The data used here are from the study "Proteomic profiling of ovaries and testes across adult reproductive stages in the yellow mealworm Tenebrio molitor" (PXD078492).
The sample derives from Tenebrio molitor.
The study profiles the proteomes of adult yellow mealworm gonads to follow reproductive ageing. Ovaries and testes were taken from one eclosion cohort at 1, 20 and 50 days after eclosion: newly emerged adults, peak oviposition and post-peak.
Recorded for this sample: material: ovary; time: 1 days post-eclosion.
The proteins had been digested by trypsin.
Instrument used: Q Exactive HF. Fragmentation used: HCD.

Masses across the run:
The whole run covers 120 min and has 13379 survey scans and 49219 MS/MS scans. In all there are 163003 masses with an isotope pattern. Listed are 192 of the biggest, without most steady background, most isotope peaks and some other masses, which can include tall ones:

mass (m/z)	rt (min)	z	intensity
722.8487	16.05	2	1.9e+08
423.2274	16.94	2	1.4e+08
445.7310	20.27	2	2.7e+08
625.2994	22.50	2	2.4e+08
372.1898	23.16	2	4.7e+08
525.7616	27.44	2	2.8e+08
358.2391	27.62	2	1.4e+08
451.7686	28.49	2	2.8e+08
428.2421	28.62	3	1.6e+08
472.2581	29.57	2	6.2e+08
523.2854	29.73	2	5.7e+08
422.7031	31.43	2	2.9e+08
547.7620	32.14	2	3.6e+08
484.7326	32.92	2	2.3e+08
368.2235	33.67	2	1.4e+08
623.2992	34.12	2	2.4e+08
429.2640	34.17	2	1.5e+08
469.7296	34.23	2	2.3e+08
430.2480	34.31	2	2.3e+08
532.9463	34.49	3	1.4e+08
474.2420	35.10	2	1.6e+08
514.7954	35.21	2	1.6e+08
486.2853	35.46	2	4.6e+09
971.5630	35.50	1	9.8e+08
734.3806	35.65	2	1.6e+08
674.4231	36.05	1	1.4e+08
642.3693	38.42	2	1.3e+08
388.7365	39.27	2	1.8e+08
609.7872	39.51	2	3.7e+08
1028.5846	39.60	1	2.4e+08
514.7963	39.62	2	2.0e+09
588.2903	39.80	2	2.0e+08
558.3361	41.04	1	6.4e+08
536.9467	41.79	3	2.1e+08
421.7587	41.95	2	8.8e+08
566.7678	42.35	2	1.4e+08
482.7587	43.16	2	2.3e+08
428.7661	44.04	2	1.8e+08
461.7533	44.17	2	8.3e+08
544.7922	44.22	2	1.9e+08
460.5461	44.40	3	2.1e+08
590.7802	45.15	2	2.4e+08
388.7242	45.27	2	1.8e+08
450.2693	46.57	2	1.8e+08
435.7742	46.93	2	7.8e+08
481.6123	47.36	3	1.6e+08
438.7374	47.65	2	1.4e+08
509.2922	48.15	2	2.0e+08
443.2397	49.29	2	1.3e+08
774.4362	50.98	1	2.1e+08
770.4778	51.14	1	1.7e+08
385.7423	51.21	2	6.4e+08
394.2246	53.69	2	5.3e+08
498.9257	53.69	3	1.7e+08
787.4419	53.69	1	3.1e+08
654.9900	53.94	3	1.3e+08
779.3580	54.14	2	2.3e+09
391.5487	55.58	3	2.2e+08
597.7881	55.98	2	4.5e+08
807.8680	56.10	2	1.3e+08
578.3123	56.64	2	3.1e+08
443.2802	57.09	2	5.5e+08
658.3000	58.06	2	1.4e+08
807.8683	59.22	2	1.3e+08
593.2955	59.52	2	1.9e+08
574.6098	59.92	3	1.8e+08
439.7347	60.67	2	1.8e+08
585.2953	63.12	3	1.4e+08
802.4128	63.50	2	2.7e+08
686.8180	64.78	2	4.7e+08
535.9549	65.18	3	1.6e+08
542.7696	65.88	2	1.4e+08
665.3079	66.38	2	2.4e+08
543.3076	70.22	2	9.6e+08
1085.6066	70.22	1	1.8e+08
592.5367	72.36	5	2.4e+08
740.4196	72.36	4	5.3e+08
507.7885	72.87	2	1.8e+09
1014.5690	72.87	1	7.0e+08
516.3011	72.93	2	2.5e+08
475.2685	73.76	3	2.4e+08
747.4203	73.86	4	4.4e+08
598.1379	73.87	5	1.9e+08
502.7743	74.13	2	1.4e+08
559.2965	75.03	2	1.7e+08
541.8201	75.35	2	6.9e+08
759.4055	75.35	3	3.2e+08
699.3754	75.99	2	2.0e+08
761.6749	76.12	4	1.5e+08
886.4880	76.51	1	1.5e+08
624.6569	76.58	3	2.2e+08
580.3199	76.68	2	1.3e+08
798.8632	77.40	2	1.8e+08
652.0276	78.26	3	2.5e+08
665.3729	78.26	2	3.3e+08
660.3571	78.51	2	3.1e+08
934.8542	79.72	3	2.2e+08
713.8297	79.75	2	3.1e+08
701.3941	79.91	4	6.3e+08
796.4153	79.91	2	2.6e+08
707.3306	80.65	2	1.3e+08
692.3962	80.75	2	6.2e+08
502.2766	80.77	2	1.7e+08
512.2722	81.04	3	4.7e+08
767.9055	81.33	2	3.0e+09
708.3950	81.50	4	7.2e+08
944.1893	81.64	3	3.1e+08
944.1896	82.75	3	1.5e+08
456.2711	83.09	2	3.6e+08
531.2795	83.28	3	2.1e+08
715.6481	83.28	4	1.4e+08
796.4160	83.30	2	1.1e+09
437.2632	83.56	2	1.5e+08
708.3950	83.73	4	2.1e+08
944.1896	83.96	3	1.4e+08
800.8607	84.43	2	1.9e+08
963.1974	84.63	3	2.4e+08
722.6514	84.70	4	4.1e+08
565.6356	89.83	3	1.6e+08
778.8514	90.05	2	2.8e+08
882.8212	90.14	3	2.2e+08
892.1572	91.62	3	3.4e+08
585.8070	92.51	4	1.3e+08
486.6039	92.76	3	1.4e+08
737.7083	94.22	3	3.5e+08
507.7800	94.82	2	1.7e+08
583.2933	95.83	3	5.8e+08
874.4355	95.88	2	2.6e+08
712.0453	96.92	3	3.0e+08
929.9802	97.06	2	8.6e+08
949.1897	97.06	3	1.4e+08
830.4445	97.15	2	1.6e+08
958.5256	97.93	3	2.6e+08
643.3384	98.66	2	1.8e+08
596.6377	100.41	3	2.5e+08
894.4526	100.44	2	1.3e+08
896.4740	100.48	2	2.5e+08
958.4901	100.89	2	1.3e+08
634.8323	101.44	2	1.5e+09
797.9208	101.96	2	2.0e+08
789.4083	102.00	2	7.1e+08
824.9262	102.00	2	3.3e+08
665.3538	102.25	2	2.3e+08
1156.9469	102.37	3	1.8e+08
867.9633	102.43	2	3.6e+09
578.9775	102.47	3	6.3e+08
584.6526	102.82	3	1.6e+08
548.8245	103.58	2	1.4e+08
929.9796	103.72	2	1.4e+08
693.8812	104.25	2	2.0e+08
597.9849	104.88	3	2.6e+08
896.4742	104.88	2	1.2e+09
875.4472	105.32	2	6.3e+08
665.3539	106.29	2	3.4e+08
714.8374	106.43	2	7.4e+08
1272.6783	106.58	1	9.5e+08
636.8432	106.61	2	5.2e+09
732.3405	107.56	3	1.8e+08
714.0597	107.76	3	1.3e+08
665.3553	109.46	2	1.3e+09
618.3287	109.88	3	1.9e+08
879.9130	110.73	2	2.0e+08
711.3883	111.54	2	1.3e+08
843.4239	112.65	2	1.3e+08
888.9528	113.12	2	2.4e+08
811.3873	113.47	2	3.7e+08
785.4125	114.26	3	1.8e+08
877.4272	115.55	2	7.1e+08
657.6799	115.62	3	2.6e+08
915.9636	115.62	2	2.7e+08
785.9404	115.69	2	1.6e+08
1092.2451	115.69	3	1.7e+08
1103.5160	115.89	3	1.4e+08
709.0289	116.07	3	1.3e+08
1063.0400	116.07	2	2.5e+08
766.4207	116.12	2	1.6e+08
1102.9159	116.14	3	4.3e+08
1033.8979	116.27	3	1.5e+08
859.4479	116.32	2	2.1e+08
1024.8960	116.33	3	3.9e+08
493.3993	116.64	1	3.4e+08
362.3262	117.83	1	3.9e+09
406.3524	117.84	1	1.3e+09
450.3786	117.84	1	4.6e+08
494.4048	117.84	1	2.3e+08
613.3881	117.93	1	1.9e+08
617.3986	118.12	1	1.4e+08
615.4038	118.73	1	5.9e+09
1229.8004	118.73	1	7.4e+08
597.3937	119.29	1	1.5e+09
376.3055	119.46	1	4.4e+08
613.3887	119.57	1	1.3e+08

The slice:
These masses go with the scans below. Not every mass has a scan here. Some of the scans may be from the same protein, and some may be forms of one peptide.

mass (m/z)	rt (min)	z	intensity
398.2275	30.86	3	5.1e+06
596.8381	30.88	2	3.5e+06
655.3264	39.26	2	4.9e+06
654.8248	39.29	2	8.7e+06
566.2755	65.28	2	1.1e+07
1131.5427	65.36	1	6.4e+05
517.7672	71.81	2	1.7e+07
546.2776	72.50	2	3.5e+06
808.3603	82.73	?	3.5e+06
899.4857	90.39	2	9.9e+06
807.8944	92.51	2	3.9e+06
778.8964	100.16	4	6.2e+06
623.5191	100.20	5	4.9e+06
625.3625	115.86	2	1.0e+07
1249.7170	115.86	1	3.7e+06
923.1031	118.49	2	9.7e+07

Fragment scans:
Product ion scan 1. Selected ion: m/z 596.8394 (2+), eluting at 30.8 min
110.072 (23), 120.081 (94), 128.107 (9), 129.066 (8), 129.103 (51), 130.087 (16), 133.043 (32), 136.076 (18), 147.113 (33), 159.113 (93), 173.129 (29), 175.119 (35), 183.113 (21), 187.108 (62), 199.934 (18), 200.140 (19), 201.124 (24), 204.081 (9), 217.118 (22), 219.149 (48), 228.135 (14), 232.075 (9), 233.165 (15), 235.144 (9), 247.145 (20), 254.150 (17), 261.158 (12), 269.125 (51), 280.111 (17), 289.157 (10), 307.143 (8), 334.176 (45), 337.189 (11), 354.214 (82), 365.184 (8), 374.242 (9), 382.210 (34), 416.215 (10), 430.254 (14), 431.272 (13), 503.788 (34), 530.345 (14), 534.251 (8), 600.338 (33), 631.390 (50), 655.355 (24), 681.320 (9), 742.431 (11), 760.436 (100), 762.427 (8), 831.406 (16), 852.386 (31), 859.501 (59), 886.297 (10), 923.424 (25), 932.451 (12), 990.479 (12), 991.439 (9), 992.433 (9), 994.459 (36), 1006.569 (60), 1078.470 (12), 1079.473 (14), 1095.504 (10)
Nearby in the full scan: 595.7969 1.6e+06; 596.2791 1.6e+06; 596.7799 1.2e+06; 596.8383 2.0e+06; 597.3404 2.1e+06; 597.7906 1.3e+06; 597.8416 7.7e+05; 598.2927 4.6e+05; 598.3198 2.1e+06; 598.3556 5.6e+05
Fragment assignments: immonium F at 120.081; a2+ at 159.113; y1+ at 175.119; b2+ at 187.108; int. VQ-CO at 200.140; int. VF-CO at 219.149; int. VQ at 228.135; int. VF at 247.145; b3+ at 334.176; y7++ at 430.254; y3+ at 431.272; y8++ at 503.788; y4+ at 530.345; y5+ at 631.390; y6+ at 760.436; y7+ at 859.501; y8+ at 1006.569
Candidate peptides: {"SVFVETVQKR": "99%"}
Protein: Malate dehydrogenase (GEV33_011357, A0A8J6H445)
Another precursor seems to contribute: ISC(cam)AC(cam)PENLK/2 at m/z 596.28, with y1+ at 147.113; b2+ at 201.124; y3+ at 374.242; y5+ at 600.338; y7+ at 831.406; y8+ at 991.439; y9+ at 1078.470

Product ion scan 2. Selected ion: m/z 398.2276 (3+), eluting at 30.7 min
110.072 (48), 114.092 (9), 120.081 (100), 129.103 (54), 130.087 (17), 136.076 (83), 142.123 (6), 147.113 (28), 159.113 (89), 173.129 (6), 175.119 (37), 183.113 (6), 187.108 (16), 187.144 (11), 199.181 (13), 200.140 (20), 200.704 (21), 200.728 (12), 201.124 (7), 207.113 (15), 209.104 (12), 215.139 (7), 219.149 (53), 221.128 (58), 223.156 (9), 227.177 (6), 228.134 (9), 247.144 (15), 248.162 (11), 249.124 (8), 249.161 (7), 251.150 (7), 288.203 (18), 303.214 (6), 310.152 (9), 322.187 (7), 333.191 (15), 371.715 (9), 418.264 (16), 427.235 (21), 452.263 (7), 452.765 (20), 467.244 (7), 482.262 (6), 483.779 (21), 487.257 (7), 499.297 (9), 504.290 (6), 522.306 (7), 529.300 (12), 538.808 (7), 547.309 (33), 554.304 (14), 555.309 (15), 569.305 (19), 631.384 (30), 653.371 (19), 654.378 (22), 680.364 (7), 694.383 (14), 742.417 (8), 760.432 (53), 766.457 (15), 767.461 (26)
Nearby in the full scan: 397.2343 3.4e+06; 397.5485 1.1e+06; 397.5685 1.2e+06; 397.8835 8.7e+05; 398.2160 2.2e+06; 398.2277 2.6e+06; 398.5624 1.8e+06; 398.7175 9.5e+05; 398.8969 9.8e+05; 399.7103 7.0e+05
Same neutral mass as scan 1, in a different charge state and at about the same time. The peaks in common include scan 1's b2+, y1+, y5+ and y6+.
Fragment assignments: immonium F at 120.081; a2+ at 159.113; y1+ at 175.119; b2+ at 187.108; y2+ at 303.214; y6-H2O++ at 371.715; y5+ at 631.384; y6-H2O+ at 742.417; y6+ at 760.432
Candidate peptides: {"SVFVETVQKR": "98%"}
Protein: Malate dehydrogenase (GEV33_011357, A0A8J6H445)

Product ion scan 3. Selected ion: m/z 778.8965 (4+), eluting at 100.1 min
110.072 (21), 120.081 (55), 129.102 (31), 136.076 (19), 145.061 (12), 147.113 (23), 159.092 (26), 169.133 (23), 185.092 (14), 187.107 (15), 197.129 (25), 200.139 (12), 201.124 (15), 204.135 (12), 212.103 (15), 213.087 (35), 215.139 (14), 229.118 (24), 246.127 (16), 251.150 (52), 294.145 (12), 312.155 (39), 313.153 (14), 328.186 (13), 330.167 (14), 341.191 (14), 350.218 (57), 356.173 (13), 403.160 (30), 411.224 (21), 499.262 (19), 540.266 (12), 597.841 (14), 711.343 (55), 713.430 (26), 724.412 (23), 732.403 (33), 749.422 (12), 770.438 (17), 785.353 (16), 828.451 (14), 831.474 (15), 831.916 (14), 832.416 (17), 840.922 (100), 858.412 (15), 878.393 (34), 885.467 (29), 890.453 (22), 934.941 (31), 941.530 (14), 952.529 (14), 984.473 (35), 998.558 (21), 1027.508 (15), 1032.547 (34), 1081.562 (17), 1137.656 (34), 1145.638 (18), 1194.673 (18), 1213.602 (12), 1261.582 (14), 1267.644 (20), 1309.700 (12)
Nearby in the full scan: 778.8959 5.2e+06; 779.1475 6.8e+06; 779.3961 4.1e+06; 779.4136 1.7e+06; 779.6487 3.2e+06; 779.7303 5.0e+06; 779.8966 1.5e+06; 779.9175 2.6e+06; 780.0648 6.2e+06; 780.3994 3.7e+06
Fragment assignments: immonium H at 110.072; immonium F at 120.081; y1-H2O+ at 129.102; y1+ at 147.113; immonium W at 159.092; int. VP-CO at 169.133; int. PD-CO at 185.092; y2-NH3+ at 187.107; int. VP at 197.129; y2+ at 204.135; int. PD at 213.087; b2+ at 251.150; y3+ at 341.191; b3+ at 350.218; y7++ at 356.173; y5+ at 499.262; y7+ at 711.343; b7+ at 732.403; y15++ at 785.353; b8+ at 831.474; y8+ at 858.412; y16++ at 878.393; y17++ at 934.941; y18++ at 984.473; b10+ at 1032.547; b11+ at 1145.638; y12+ at 1261.582
Candidate peptides: {"LHVPVADVSNIVIWGNHSSTQFPDASHGK": "99%"}
Protein: Malate dehydrogenase (GEV33_011357, A0A8J6H445)

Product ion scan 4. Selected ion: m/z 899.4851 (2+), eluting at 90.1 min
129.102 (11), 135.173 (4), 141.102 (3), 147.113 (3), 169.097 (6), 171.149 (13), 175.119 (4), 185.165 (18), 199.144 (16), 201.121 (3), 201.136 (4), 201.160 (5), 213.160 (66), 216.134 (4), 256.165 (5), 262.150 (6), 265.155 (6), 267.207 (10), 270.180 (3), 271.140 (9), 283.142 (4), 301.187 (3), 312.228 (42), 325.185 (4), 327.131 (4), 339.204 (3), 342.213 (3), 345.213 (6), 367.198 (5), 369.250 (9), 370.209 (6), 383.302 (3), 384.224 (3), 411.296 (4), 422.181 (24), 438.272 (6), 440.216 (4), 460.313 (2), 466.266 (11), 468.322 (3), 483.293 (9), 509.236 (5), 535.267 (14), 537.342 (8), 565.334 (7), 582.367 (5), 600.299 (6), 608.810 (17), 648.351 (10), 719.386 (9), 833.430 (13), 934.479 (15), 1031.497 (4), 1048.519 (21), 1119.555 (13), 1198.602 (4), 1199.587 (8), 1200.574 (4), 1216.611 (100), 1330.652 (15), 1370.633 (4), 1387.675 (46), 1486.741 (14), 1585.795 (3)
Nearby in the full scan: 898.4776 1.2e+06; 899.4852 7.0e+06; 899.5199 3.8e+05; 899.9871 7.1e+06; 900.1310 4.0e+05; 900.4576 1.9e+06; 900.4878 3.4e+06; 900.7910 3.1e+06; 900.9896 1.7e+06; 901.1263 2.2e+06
Fragment assignments: int. PA-CO at 141.102; int. PA at 169.097; int. VV-CO at 171.149; y1+ at 175.119; a2+ at 185.165; int. VV at 199.144; b2+ at 213.160; int. VVG at 256.165; y2+ at 262.150; int. VGN at 271.140; int. NPA at 283.142; b3+ at 312.228; int. LVVG at 369.250; int. VVGN at 370.209; a4+ at 383.302; b4+ at 411.296; y3+ at 422.181; b5+ at 468.322; y4+ at 535.267; b6-NH3+ at 565.334; y11-NH3++ at 600.299; y11++ at 608.810; y5+ at 648.351; y6+ at 719.386; y7+ at 833.430; y8+ at 934.479; y9-NH3+ at 1031.497; y9+ at 1048.519; y10+ at 1119.555; y11-H2O+ at 1198.602; y11-NH3+ at 1199.587; y11+ at 1216.611; y12+ at 1330.652; y13+ at 1387.675; y14+ at 1486.741
Candidate peptides: {"VLVVGNPANTNALIC(cam)SR": "99%"}
Protein: Malate dehydrogenase (GEV33_011357, A0A8J6H445)

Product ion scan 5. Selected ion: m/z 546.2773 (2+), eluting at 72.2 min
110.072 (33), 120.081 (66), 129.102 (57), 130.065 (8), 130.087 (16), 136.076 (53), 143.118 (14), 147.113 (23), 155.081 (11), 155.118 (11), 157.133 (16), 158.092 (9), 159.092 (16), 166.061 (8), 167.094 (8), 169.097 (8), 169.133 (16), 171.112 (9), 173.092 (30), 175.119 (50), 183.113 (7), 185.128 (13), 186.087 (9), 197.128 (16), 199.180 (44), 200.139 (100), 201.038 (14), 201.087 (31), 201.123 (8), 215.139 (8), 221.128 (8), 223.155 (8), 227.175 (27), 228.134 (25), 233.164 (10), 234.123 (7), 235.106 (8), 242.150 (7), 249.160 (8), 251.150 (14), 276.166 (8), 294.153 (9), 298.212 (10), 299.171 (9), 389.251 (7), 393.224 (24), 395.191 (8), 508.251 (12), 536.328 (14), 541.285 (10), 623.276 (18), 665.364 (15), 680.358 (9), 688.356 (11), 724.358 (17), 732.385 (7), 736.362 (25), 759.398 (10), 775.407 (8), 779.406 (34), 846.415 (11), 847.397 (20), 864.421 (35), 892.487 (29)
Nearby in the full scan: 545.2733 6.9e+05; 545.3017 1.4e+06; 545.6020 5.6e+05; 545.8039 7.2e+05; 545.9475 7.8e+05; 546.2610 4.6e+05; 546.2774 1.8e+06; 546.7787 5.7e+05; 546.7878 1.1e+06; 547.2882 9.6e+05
Fragment assignments: immonium F at 120.081; y1-NH3+ at 158.092; y1+ at 175.119; a2+ at 200.139; b2+ at 228.134; y3+ at 393.224; y4+ at 508.251; y5+ at 623.276; y6+ at 736.362; y7-NH3+ at 847.397; y7+ at 864.421
Candidate peptides: {"(cam)-GLQIDDFAR": "70%"}
Protein: Malate dehydrogenase (GEV33_011357, A0A8J6H445), if the peptide is right

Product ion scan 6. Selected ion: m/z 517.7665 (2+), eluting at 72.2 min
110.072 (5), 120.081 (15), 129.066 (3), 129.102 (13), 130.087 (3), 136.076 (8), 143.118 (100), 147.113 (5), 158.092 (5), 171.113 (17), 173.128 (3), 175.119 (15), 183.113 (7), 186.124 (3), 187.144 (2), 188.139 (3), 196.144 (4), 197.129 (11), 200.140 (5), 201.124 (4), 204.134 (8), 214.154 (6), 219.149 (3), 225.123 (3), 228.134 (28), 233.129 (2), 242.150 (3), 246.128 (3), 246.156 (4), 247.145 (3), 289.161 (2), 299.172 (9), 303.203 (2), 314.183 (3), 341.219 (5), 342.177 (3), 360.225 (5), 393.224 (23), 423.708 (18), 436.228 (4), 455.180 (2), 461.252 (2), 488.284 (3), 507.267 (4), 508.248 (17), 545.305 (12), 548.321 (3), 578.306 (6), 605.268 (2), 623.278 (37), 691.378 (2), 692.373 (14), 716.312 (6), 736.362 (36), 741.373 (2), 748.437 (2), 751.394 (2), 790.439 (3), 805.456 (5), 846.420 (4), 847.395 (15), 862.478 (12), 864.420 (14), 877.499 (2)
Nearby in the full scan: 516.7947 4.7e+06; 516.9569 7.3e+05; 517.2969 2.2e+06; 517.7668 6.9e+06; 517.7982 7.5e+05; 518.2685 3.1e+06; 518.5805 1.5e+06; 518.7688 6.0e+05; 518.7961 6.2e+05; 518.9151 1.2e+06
Fragment assignments: immonium F at 120.081; a2+ at 143.118; y1-NH3+ at 158.092; b2+ at 171.113; y1+ at 175.119; int. LQ-CO at 214.154; int. LQ at 242.150; y2+ at 246.156; b3+ at 299.172; y3+ at 393.224; y7-H2O++ at 423.708; y4+ at 508.248; y5-H2O+ at 605.268; y5+ at 623.278; y6+ at 736.362; y7-NH3+ at 847.395; y7+ at 864.420
Candidate peptides: {"GLQIDDFAR": "99%"}
Protein: Malate dehydrogenase (GEV33_011357, A0A8J6H445)
Another precursor seems to contribute: HFYGPGGPYAAFGGR/3 at m/z 518.58, with y3+ at 289.161; y4+ at 436.228; y5+ at 507.267; y6+ at 578.306; b7+ at 716.312; y7+ at 741.373

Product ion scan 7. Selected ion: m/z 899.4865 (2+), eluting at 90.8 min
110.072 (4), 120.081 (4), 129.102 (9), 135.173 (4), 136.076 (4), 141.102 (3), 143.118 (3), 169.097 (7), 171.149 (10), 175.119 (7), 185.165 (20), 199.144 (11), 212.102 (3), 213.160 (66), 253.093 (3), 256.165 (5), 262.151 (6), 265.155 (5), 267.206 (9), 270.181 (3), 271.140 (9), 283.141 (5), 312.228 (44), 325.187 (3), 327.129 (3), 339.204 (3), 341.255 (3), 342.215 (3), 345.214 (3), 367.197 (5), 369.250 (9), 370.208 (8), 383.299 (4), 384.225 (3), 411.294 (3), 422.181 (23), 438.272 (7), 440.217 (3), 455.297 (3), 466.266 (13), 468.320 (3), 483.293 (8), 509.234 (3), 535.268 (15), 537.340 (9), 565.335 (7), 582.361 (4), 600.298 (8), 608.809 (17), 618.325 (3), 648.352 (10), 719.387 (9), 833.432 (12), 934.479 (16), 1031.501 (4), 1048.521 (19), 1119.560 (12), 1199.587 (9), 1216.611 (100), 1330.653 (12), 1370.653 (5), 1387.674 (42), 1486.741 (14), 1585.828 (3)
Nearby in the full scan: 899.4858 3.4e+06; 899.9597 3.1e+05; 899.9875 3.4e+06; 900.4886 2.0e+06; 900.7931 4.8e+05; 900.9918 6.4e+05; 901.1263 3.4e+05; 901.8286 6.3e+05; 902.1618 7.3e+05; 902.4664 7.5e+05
The same precursor as scan 4. The peaks in common include scan 4's y8+, y9+, y10+, y11+, y11++, y12+, y13+ and y14+.
Fragment assignments: int. PA-CO at 141.102; int. PA at 169.097; int. VV-CO at 171.149; y1+ at 175.119; a2+ at 185.165; int. VV at 199.144; int. NP at 212.102; b2+ at 213.160; int. VVG at 256.165; y2+ at 262.151; int. VGN at 271.140; int. NPA at 283.141; b3+ at 312.228; int. LVVG at 369.250; int. VVGN at 370.208; a4+ at 383.299; b4+ at 411.294; y3+ at 422.181; b5+ at 468.320; y4+ at 535.268; b6-NH3+ at 565.335; b6+ at 582.361; y11-NH3++ at 600.298; y11++ at 608.809; y5+ at 648.352; y6+ at 719.387; y7+ at 833.432; y8+ at 934.479; y9-NH3+ at 1031.501; y9+ at 1048.521; y10+ at 1119.560; y11-NH3+ at 1199.587; y11+ at 1216.611; y12+ at 1330.653; y13-NH3+ at 1370.653; y13+ at 1387.674; y14+ at 1486.741
Candidate peptides: {"VLVVGNPANTNALIC(cam)SR": "99%"}
Protein: Malate dehydrogenase (GEV33_011357, A0A8J6H445)

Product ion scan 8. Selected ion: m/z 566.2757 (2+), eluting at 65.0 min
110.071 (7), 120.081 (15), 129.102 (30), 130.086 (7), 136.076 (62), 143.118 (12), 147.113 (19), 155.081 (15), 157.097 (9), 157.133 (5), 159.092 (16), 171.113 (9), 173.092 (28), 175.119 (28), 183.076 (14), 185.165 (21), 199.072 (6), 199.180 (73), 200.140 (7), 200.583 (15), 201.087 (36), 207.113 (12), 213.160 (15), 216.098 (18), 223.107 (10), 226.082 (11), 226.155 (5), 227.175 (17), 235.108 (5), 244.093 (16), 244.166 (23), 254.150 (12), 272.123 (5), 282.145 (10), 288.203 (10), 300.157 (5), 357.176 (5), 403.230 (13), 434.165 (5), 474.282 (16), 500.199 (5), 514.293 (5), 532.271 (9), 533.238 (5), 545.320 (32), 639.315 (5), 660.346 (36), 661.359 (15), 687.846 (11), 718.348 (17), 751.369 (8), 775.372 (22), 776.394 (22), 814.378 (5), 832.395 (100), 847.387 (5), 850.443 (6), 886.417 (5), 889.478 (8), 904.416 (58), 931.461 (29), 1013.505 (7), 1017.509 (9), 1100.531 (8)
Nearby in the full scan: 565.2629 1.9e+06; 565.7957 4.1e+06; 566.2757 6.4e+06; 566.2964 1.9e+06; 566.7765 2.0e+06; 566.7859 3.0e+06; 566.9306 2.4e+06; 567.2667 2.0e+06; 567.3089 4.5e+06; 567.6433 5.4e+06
Fragment assignments: immonium W at 159.092; a2+ at 173.092; y1+ at 175.119; b2-H2O+ at 183.076; b2+ at 201.087; int. VGD at 272.123; b3-H2O+ at 282.145; y2+ at 288.203; b3+ at 300.157; b4+ at 357.176; y3+ at 474.282; y4+ at 545.320; y5+ at 660.346; y6+ at 775.372; y7-H2O+ at 814.378; y7+ at 832.395; y8+ at 931.461
Candidate peptides: {"EAVGDDAWLR": "99%"}
Protein: Malate dehydrogenase (GEV33_011357, A0A8J6H445)

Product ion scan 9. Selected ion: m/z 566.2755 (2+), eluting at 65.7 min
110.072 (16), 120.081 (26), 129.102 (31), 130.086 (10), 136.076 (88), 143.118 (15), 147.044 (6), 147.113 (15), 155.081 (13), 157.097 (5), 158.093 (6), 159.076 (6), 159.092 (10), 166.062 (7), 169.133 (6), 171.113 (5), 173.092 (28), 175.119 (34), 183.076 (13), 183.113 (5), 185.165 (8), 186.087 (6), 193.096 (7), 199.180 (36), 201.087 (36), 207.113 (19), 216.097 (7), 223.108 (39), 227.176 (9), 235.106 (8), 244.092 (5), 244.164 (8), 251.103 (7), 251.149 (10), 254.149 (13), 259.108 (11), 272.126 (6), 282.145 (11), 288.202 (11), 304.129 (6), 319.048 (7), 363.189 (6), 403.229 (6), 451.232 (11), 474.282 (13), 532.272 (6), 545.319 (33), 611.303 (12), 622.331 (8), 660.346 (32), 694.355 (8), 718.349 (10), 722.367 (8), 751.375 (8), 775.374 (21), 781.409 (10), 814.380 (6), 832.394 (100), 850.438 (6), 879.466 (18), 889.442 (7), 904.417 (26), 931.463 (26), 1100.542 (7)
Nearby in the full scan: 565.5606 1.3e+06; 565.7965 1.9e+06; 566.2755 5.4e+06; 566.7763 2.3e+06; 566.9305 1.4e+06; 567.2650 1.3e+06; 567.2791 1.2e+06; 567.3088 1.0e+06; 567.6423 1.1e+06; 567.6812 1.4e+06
The same precursor as scan 8. Shared peaks include that scan's y1+, y2+, y3+, y4+, y5+, y6+, y7+ and y8+.
Fragment assignments: y1-NH3+ at 158.093; immonium W at 159.092; a2+ at 173.092; y1+ at 175.119; b2-H2O+ at 183.076; b2+ at 201.087; int. VGD at 272.126; b3-H2O+ at 282.145; y2+ at 288.202; y3+ at 474.282; y4+ at 545.319; y5+ at 660.346; y6+ at 775.374; y7-H2O+ at 814.380; y7+ at 832.394; y8+ at 931.463
Candidate peptides: {"EAVGDDAWLR": "99%"}
Protein: Malate dehydrogenase (GEV33_011357, A0A8J6H445)

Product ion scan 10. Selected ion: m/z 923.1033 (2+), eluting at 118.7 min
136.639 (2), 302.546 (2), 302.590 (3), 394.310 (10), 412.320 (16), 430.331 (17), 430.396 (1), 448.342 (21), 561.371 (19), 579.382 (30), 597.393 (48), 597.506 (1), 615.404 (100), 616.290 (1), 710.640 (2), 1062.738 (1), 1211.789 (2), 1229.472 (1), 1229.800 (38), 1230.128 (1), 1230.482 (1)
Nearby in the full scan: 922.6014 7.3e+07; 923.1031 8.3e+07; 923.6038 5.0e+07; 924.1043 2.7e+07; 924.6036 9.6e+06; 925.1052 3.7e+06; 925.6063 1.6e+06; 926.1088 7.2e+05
Fragment assignments: none
Candidate peptides: unknown

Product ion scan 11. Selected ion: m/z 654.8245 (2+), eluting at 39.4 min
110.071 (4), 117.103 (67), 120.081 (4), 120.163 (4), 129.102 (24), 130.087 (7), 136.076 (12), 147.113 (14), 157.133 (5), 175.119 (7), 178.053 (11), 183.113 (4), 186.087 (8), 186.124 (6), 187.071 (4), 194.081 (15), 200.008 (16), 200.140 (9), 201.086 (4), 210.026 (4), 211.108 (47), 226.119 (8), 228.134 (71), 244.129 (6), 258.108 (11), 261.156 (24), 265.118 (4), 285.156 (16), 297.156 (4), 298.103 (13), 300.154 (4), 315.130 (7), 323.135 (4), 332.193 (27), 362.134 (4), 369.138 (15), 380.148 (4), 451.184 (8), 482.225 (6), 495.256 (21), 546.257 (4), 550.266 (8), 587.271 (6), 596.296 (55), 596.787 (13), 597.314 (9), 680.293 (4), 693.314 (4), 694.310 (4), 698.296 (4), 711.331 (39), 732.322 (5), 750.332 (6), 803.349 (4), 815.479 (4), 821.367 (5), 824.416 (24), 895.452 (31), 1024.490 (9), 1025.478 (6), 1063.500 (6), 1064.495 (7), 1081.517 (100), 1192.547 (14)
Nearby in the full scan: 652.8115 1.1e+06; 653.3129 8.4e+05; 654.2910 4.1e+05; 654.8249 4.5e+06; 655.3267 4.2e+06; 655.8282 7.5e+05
Fragment assignments: y1-H2O+ at 129.102; y1-NH3+ at 130.087; immonium Y at 136.076; y1+ at 147.113; int. QG at 186.087; int. GE at 187.071; a2+ at 200.140; int. EA at 201.086; b2-NH3+ at 211.108; b2+ at 228.134; y2-NH3+ at 244.129; int. GEA at 258.108; y2+ at 261.156; int. TY at 265.118; b3+ at 285.156; int. ALD at 300.154; int. QGE at 315.130; y3+ at 332.193; int. DTY-H2O at 362.134; int. DTY at 380.148; int. DTYA at 451.184; y4+ at 495.256; y6-H2O+ at 693.314; y6-NH3+ at 694.310; y6+ at 711.331; y7+ at 824.416; y8+ at 895.452; y9+ at 1024.490; y10-H2O+ at 1063.500; y10-NH3+ at 1064.495; y10+ at 1081.517; y11-NH3+ at 1192.547
Candidate peptides: {"VQGEALDTYANK": "99%"}
Protein: Malate dehydrogenase (GEV33_011357, A0A8J6H445)

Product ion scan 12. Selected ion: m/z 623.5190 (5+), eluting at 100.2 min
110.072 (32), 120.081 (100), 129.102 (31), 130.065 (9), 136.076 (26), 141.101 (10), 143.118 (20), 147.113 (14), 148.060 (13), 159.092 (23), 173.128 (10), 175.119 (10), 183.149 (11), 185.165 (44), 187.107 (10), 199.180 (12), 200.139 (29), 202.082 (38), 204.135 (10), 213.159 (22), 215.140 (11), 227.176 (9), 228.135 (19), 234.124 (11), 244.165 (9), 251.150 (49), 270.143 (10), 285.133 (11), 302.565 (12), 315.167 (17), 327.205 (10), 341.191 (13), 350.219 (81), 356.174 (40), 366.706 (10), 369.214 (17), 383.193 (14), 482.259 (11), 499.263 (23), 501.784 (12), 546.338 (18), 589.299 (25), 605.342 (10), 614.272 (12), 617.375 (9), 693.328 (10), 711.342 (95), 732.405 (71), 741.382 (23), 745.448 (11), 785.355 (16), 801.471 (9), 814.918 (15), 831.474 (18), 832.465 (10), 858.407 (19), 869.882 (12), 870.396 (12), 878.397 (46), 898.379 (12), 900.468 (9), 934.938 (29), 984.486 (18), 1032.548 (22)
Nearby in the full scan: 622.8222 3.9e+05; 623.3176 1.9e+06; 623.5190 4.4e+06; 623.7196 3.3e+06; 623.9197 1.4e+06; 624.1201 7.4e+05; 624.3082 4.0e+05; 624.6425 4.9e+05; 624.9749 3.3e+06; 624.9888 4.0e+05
Fragment assignments: immonium H at 110.072; immonium F at 120.081; y1-H2O+ at 129.102; y1+ at 147.113; immonium W at 159.092; int. IV-CO at 185.165; y2-NH3+ at 187.107; int. NI-CO at 200.139; int. SN at 202.082; y2+ at 204.135; int. IV at 213.159; int. NI at 228.135; b2+ at 251.150; int. SNI at 315.167; int. NIV at 327.205; y3+ at 341.191; b3+ at 350.219; y7++ at 356.174; b7++ at 366.706; int. PVAD at 383.193; int. PVADV at 482.259; y5+ at 499.263; b5+ at 546.338; b6+ at 617.375; y7-H2O+ at 693.328; y7+ at 711.342; b7+ at 732.405; y15++ at 785.355; b8+ at 831.474; y8+ at 858.407; y16-NH3++ at 869.882; y16++ at 878.397; y17++ at 934.938; b10+ at 1032.548
Candidate peptides: {"LHVPVADVSNIVIWGNHSSTQFPDASHGK picked at isotope +1": "99%"}
Protein: Malate dehydrogenase (GEV33_011357, A0A8J6H445)

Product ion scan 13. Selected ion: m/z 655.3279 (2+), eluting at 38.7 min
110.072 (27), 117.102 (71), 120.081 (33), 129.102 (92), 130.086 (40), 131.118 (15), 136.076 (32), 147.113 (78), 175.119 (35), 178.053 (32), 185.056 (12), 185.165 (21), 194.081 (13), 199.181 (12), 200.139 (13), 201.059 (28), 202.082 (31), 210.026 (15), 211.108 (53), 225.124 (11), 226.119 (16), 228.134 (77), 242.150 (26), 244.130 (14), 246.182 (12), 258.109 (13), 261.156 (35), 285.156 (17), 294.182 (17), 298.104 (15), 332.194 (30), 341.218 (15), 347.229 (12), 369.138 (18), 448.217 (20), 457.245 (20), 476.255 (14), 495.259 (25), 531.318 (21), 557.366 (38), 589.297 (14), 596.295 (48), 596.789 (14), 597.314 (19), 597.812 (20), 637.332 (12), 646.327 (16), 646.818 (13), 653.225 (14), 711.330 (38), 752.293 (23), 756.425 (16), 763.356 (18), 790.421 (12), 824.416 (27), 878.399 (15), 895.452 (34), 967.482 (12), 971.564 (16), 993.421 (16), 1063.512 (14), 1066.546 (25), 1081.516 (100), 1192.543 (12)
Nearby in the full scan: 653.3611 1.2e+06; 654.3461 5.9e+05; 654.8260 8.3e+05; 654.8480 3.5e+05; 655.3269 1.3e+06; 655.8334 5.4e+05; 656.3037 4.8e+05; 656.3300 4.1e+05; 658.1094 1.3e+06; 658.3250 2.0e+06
Fragment assignments: y1-H2O+ at 129.102; y1-NH3+ at 130.086; immonium Y at 136.076; y1+ at 147.113; a2+ at 200.139; b2-NH3+ at 211.108; b2+ at 228.134; y2-NH3+ at 244.130; int. GEA at 258.109; y2+ at 261.156; b3+ at 285.156; y3+ at 332.194; y4+ at 495.259; y6+ at 711.330; y7+ at 824.416; y8+ at 895.452; y10-H2O+ at 1063.512; y10+ at 1081.516; y11-NH3+ at 1192.543
Candidate peptides: {"VQGEALDTYANK picked at isotope +1": "99%"}
Protein: Malate dehydrogenase (GEV33_011357, A0A8J6H445)

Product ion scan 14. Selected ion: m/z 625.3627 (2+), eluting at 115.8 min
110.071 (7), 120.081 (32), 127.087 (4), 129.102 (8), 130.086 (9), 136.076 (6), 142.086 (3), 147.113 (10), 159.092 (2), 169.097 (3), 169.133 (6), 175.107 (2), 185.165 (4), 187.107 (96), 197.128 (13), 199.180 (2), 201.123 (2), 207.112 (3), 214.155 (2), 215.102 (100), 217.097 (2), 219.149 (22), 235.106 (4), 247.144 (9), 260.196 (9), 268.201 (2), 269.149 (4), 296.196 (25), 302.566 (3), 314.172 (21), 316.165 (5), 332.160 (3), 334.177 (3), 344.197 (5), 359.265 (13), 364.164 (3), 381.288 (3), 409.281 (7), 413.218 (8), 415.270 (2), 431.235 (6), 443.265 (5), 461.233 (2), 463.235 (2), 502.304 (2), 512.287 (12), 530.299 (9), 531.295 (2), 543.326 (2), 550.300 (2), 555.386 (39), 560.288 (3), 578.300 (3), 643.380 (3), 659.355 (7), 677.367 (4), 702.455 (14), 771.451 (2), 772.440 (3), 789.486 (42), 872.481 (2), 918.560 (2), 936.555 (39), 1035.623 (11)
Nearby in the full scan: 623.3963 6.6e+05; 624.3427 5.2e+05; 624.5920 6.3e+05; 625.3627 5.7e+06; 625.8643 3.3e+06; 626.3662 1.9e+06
Fragment assignments: immonium F at 120.081; y1-H2O+ at 129.102; y1-NH3+ at 130.086; y1+ at 147.113; int. PV-CO at 169.133; a2+ at 187.107; int. PV at 197.128; int. FS-CO at 207.112; b2+ at 215.102; int. FS-H2O at 217.097; int. VF-CO at 219.149; int. FS at 235.106; int. VF at 247.144; y2+ at 260.196; int. PVV at 296.196; b3+ at 314.172; int. VFS-H2O at 316.165; int. SFP at 332.160; int. VFS at 334.177; int. FPV at 344.197; y3+ at 359.265; int. PVVI at 409.281; int. FPVV at 443.265; y5+ at 555.386; y6+ at 702.455; y7+ at 789.486; y8+ at 936.555; y9+ at 1035.623
Candidate peptides: {"DVVFSFPVVIK": "99%"}
Protein: Malate dehydrogenase (GEV33_011357, A0A8J6H445)

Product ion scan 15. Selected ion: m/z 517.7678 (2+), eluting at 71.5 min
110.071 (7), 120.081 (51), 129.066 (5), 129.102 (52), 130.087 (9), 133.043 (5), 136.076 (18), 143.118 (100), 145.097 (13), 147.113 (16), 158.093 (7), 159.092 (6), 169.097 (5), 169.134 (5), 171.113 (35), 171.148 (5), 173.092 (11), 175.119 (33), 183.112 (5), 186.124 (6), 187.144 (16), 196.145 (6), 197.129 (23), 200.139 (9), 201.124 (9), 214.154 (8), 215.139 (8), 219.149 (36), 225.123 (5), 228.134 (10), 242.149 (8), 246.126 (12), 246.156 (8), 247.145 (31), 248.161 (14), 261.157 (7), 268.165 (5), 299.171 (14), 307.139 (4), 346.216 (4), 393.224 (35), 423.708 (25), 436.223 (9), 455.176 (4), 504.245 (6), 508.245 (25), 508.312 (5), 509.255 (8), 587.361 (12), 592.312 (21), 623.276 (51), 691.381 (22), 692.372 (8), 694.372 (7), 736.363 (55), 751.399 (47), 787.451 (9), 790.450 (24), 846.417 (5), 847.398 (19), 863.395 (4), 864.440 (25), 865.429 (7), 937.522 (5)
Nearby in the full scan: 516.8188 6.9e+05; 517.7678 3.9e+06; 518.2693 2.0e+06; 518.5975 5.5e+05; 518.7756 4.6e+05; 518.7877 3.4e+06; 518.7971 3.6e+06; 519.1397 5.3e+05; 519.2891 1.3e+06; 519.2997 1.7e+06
The same precursor as scan 6. The peaks in common include that scan's b2+, b3+, y1+, y2+, y3+, y4+, y5+ and y6+.
Fragment assignments: immonium F at 120.081; a2+ at 143.118; y1-NH3+ at 158.093; b2+ at 171.113; y1+ at 175.119; int. LQ-CO at 214.154; int. LQ at 242.149; y2+ at 246.156; b3+ at 299.171; y3+ at 393.224; y7-H2O++ at 423.708; y4+ at 508.245; precursor-NH3++ at 509.255; y5+ at 623.276; y6+ at 736.363; y7-H2O+ at 846.417; y7-NH3+ at 847.398
Candidate peptides: {"GLQIDDFAR": "99%"}
Protein: Malate dehydrogenase (GEV33_011357, A0A8J6H445)

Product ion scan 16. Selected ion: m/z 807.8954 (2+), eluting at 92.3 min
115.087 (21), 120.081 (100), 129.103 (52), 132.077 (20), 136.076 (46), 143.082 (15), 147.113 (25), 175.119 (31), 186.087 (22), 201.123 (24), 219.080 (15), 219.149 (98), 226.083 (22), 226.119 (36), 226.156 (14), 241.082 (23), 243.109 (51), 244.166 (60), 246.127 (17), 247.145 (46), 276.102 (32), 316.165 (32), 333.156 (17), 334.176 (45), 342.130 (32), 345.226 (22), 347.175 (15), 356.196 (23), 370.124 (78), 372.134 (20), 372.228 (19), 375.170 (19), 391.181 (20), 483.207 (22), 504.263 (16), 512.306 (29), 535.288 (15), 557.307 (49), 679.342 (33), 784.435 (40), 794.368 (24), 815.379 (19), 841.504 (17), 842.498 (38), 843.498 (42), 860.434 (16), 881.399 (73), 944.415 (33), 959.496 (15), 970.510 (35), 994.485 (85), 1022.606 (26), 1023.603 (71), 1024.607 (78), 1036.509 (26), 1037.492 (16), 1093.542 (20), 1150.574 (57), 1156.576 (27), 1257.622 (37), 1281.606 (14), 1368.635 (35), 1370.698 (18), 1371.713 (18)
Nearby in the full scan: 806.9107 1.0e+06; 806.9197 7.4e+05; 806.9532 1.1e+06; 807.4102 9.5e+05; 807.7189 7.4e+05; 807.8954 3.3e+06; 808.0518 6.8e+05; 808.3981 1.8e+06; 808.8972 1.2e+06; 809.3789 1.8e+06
Fragment assignments: immonium F at 120.081; y1-H2O+ at 129.103; immonium Y at 136.076; y1+ at 147.113; a2+ at 219.149; int. GAP at 226.119; y2-H2O+ at 226.156; y2+ at 244.166; b2+ at 247.145; int. SMG at 276.102; b3-H2O+ at 316.165; b3+ at 334.176; y4+ at 372.228; int. VSMG at 375.170; y5+ at 535.288; y7+ at 679.342; y8+ at 794.368; y9+ at 881.399; y10+ at 994.485; y12+ at 1150.574; y13+ at 1281.606; y14+ at 1368.635
Candidate peptides: {"FVSMGVLSDGSYGAPK": "99%"}
Protein: Malate dehydrogenase (GEV33_011357, A0A8J6H445)

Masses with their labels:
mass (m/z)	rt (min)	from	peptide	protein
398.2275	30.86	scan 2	SVFVETVQKR	Malate dehydrogenase (A0A8J6H445)
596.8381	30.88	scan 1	SVFVETVQKR	Malate dehydrogenase (A0A8J6H445)
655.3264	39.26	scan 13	VQGEALDTYANK picked at isotope +1	Malate dehydrogenase (A0A8J6H445)
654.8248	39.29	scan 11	VQGEALDTYANK	Malate dehydrogenase (A0A8J6H445)
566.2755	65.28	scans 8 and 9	EAVGDDAWLR	Malate dehydrogenase (A0A8J6H445)
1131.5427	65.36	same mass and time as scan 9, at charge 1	EAVGDDAWLR	Malate dehydrogenase (A0A8J6H445)
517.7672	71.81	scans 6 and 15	GLQIDDFAR	Malate dehydrogenase (A0A8J6H445)
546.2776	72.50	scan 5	(cam)-GLQIDDFAR (uncertain)	Malate dehydrogenase (A0A8J6H445), if the peptide is right
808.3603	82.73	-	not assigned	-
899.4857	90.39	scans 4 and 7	VLVVGNPANTNALIC(cam)SR	Malate dehydrogenase (A0A8J6H445)
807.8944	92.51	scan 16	FVSMGVLSDGSYGAPK	Malate dehydrogenase (A0A8J6H445)
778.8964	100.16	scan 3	LHVPVADVSNIVIWGNHSSTQFPDASHGK	Malate dehydrogenase (A0A8J6H445)
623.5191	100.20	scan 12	LHVPVADVSNIVIWGNHSSTQFPDASHGK picked at isotope +1	Malate dehydrogenase (A0A8J6H445)
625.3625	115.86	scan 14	DVVFSFPVVIK	Malate dehydrogenase (A0A8J6H445)
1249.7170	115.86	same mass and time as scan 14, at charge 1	DVVFSFPVVIK	Malate dehydrogenase (A0A8J6H445)
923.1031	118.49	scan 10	not assigned	-

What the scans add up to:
- Scans 1, 2, 3, 4, 6, 7, 8, 9, 11, 12, 13, 14, 15 and 16: 8 peptides of Malate dehydrogenase (GEV33_011357, A0A8J6H445). These scans cover residues 111-122, 126-142, 171-199, 212-231, 267-293 and 302-310 of its 333 residues. Scan 5 may belong here too.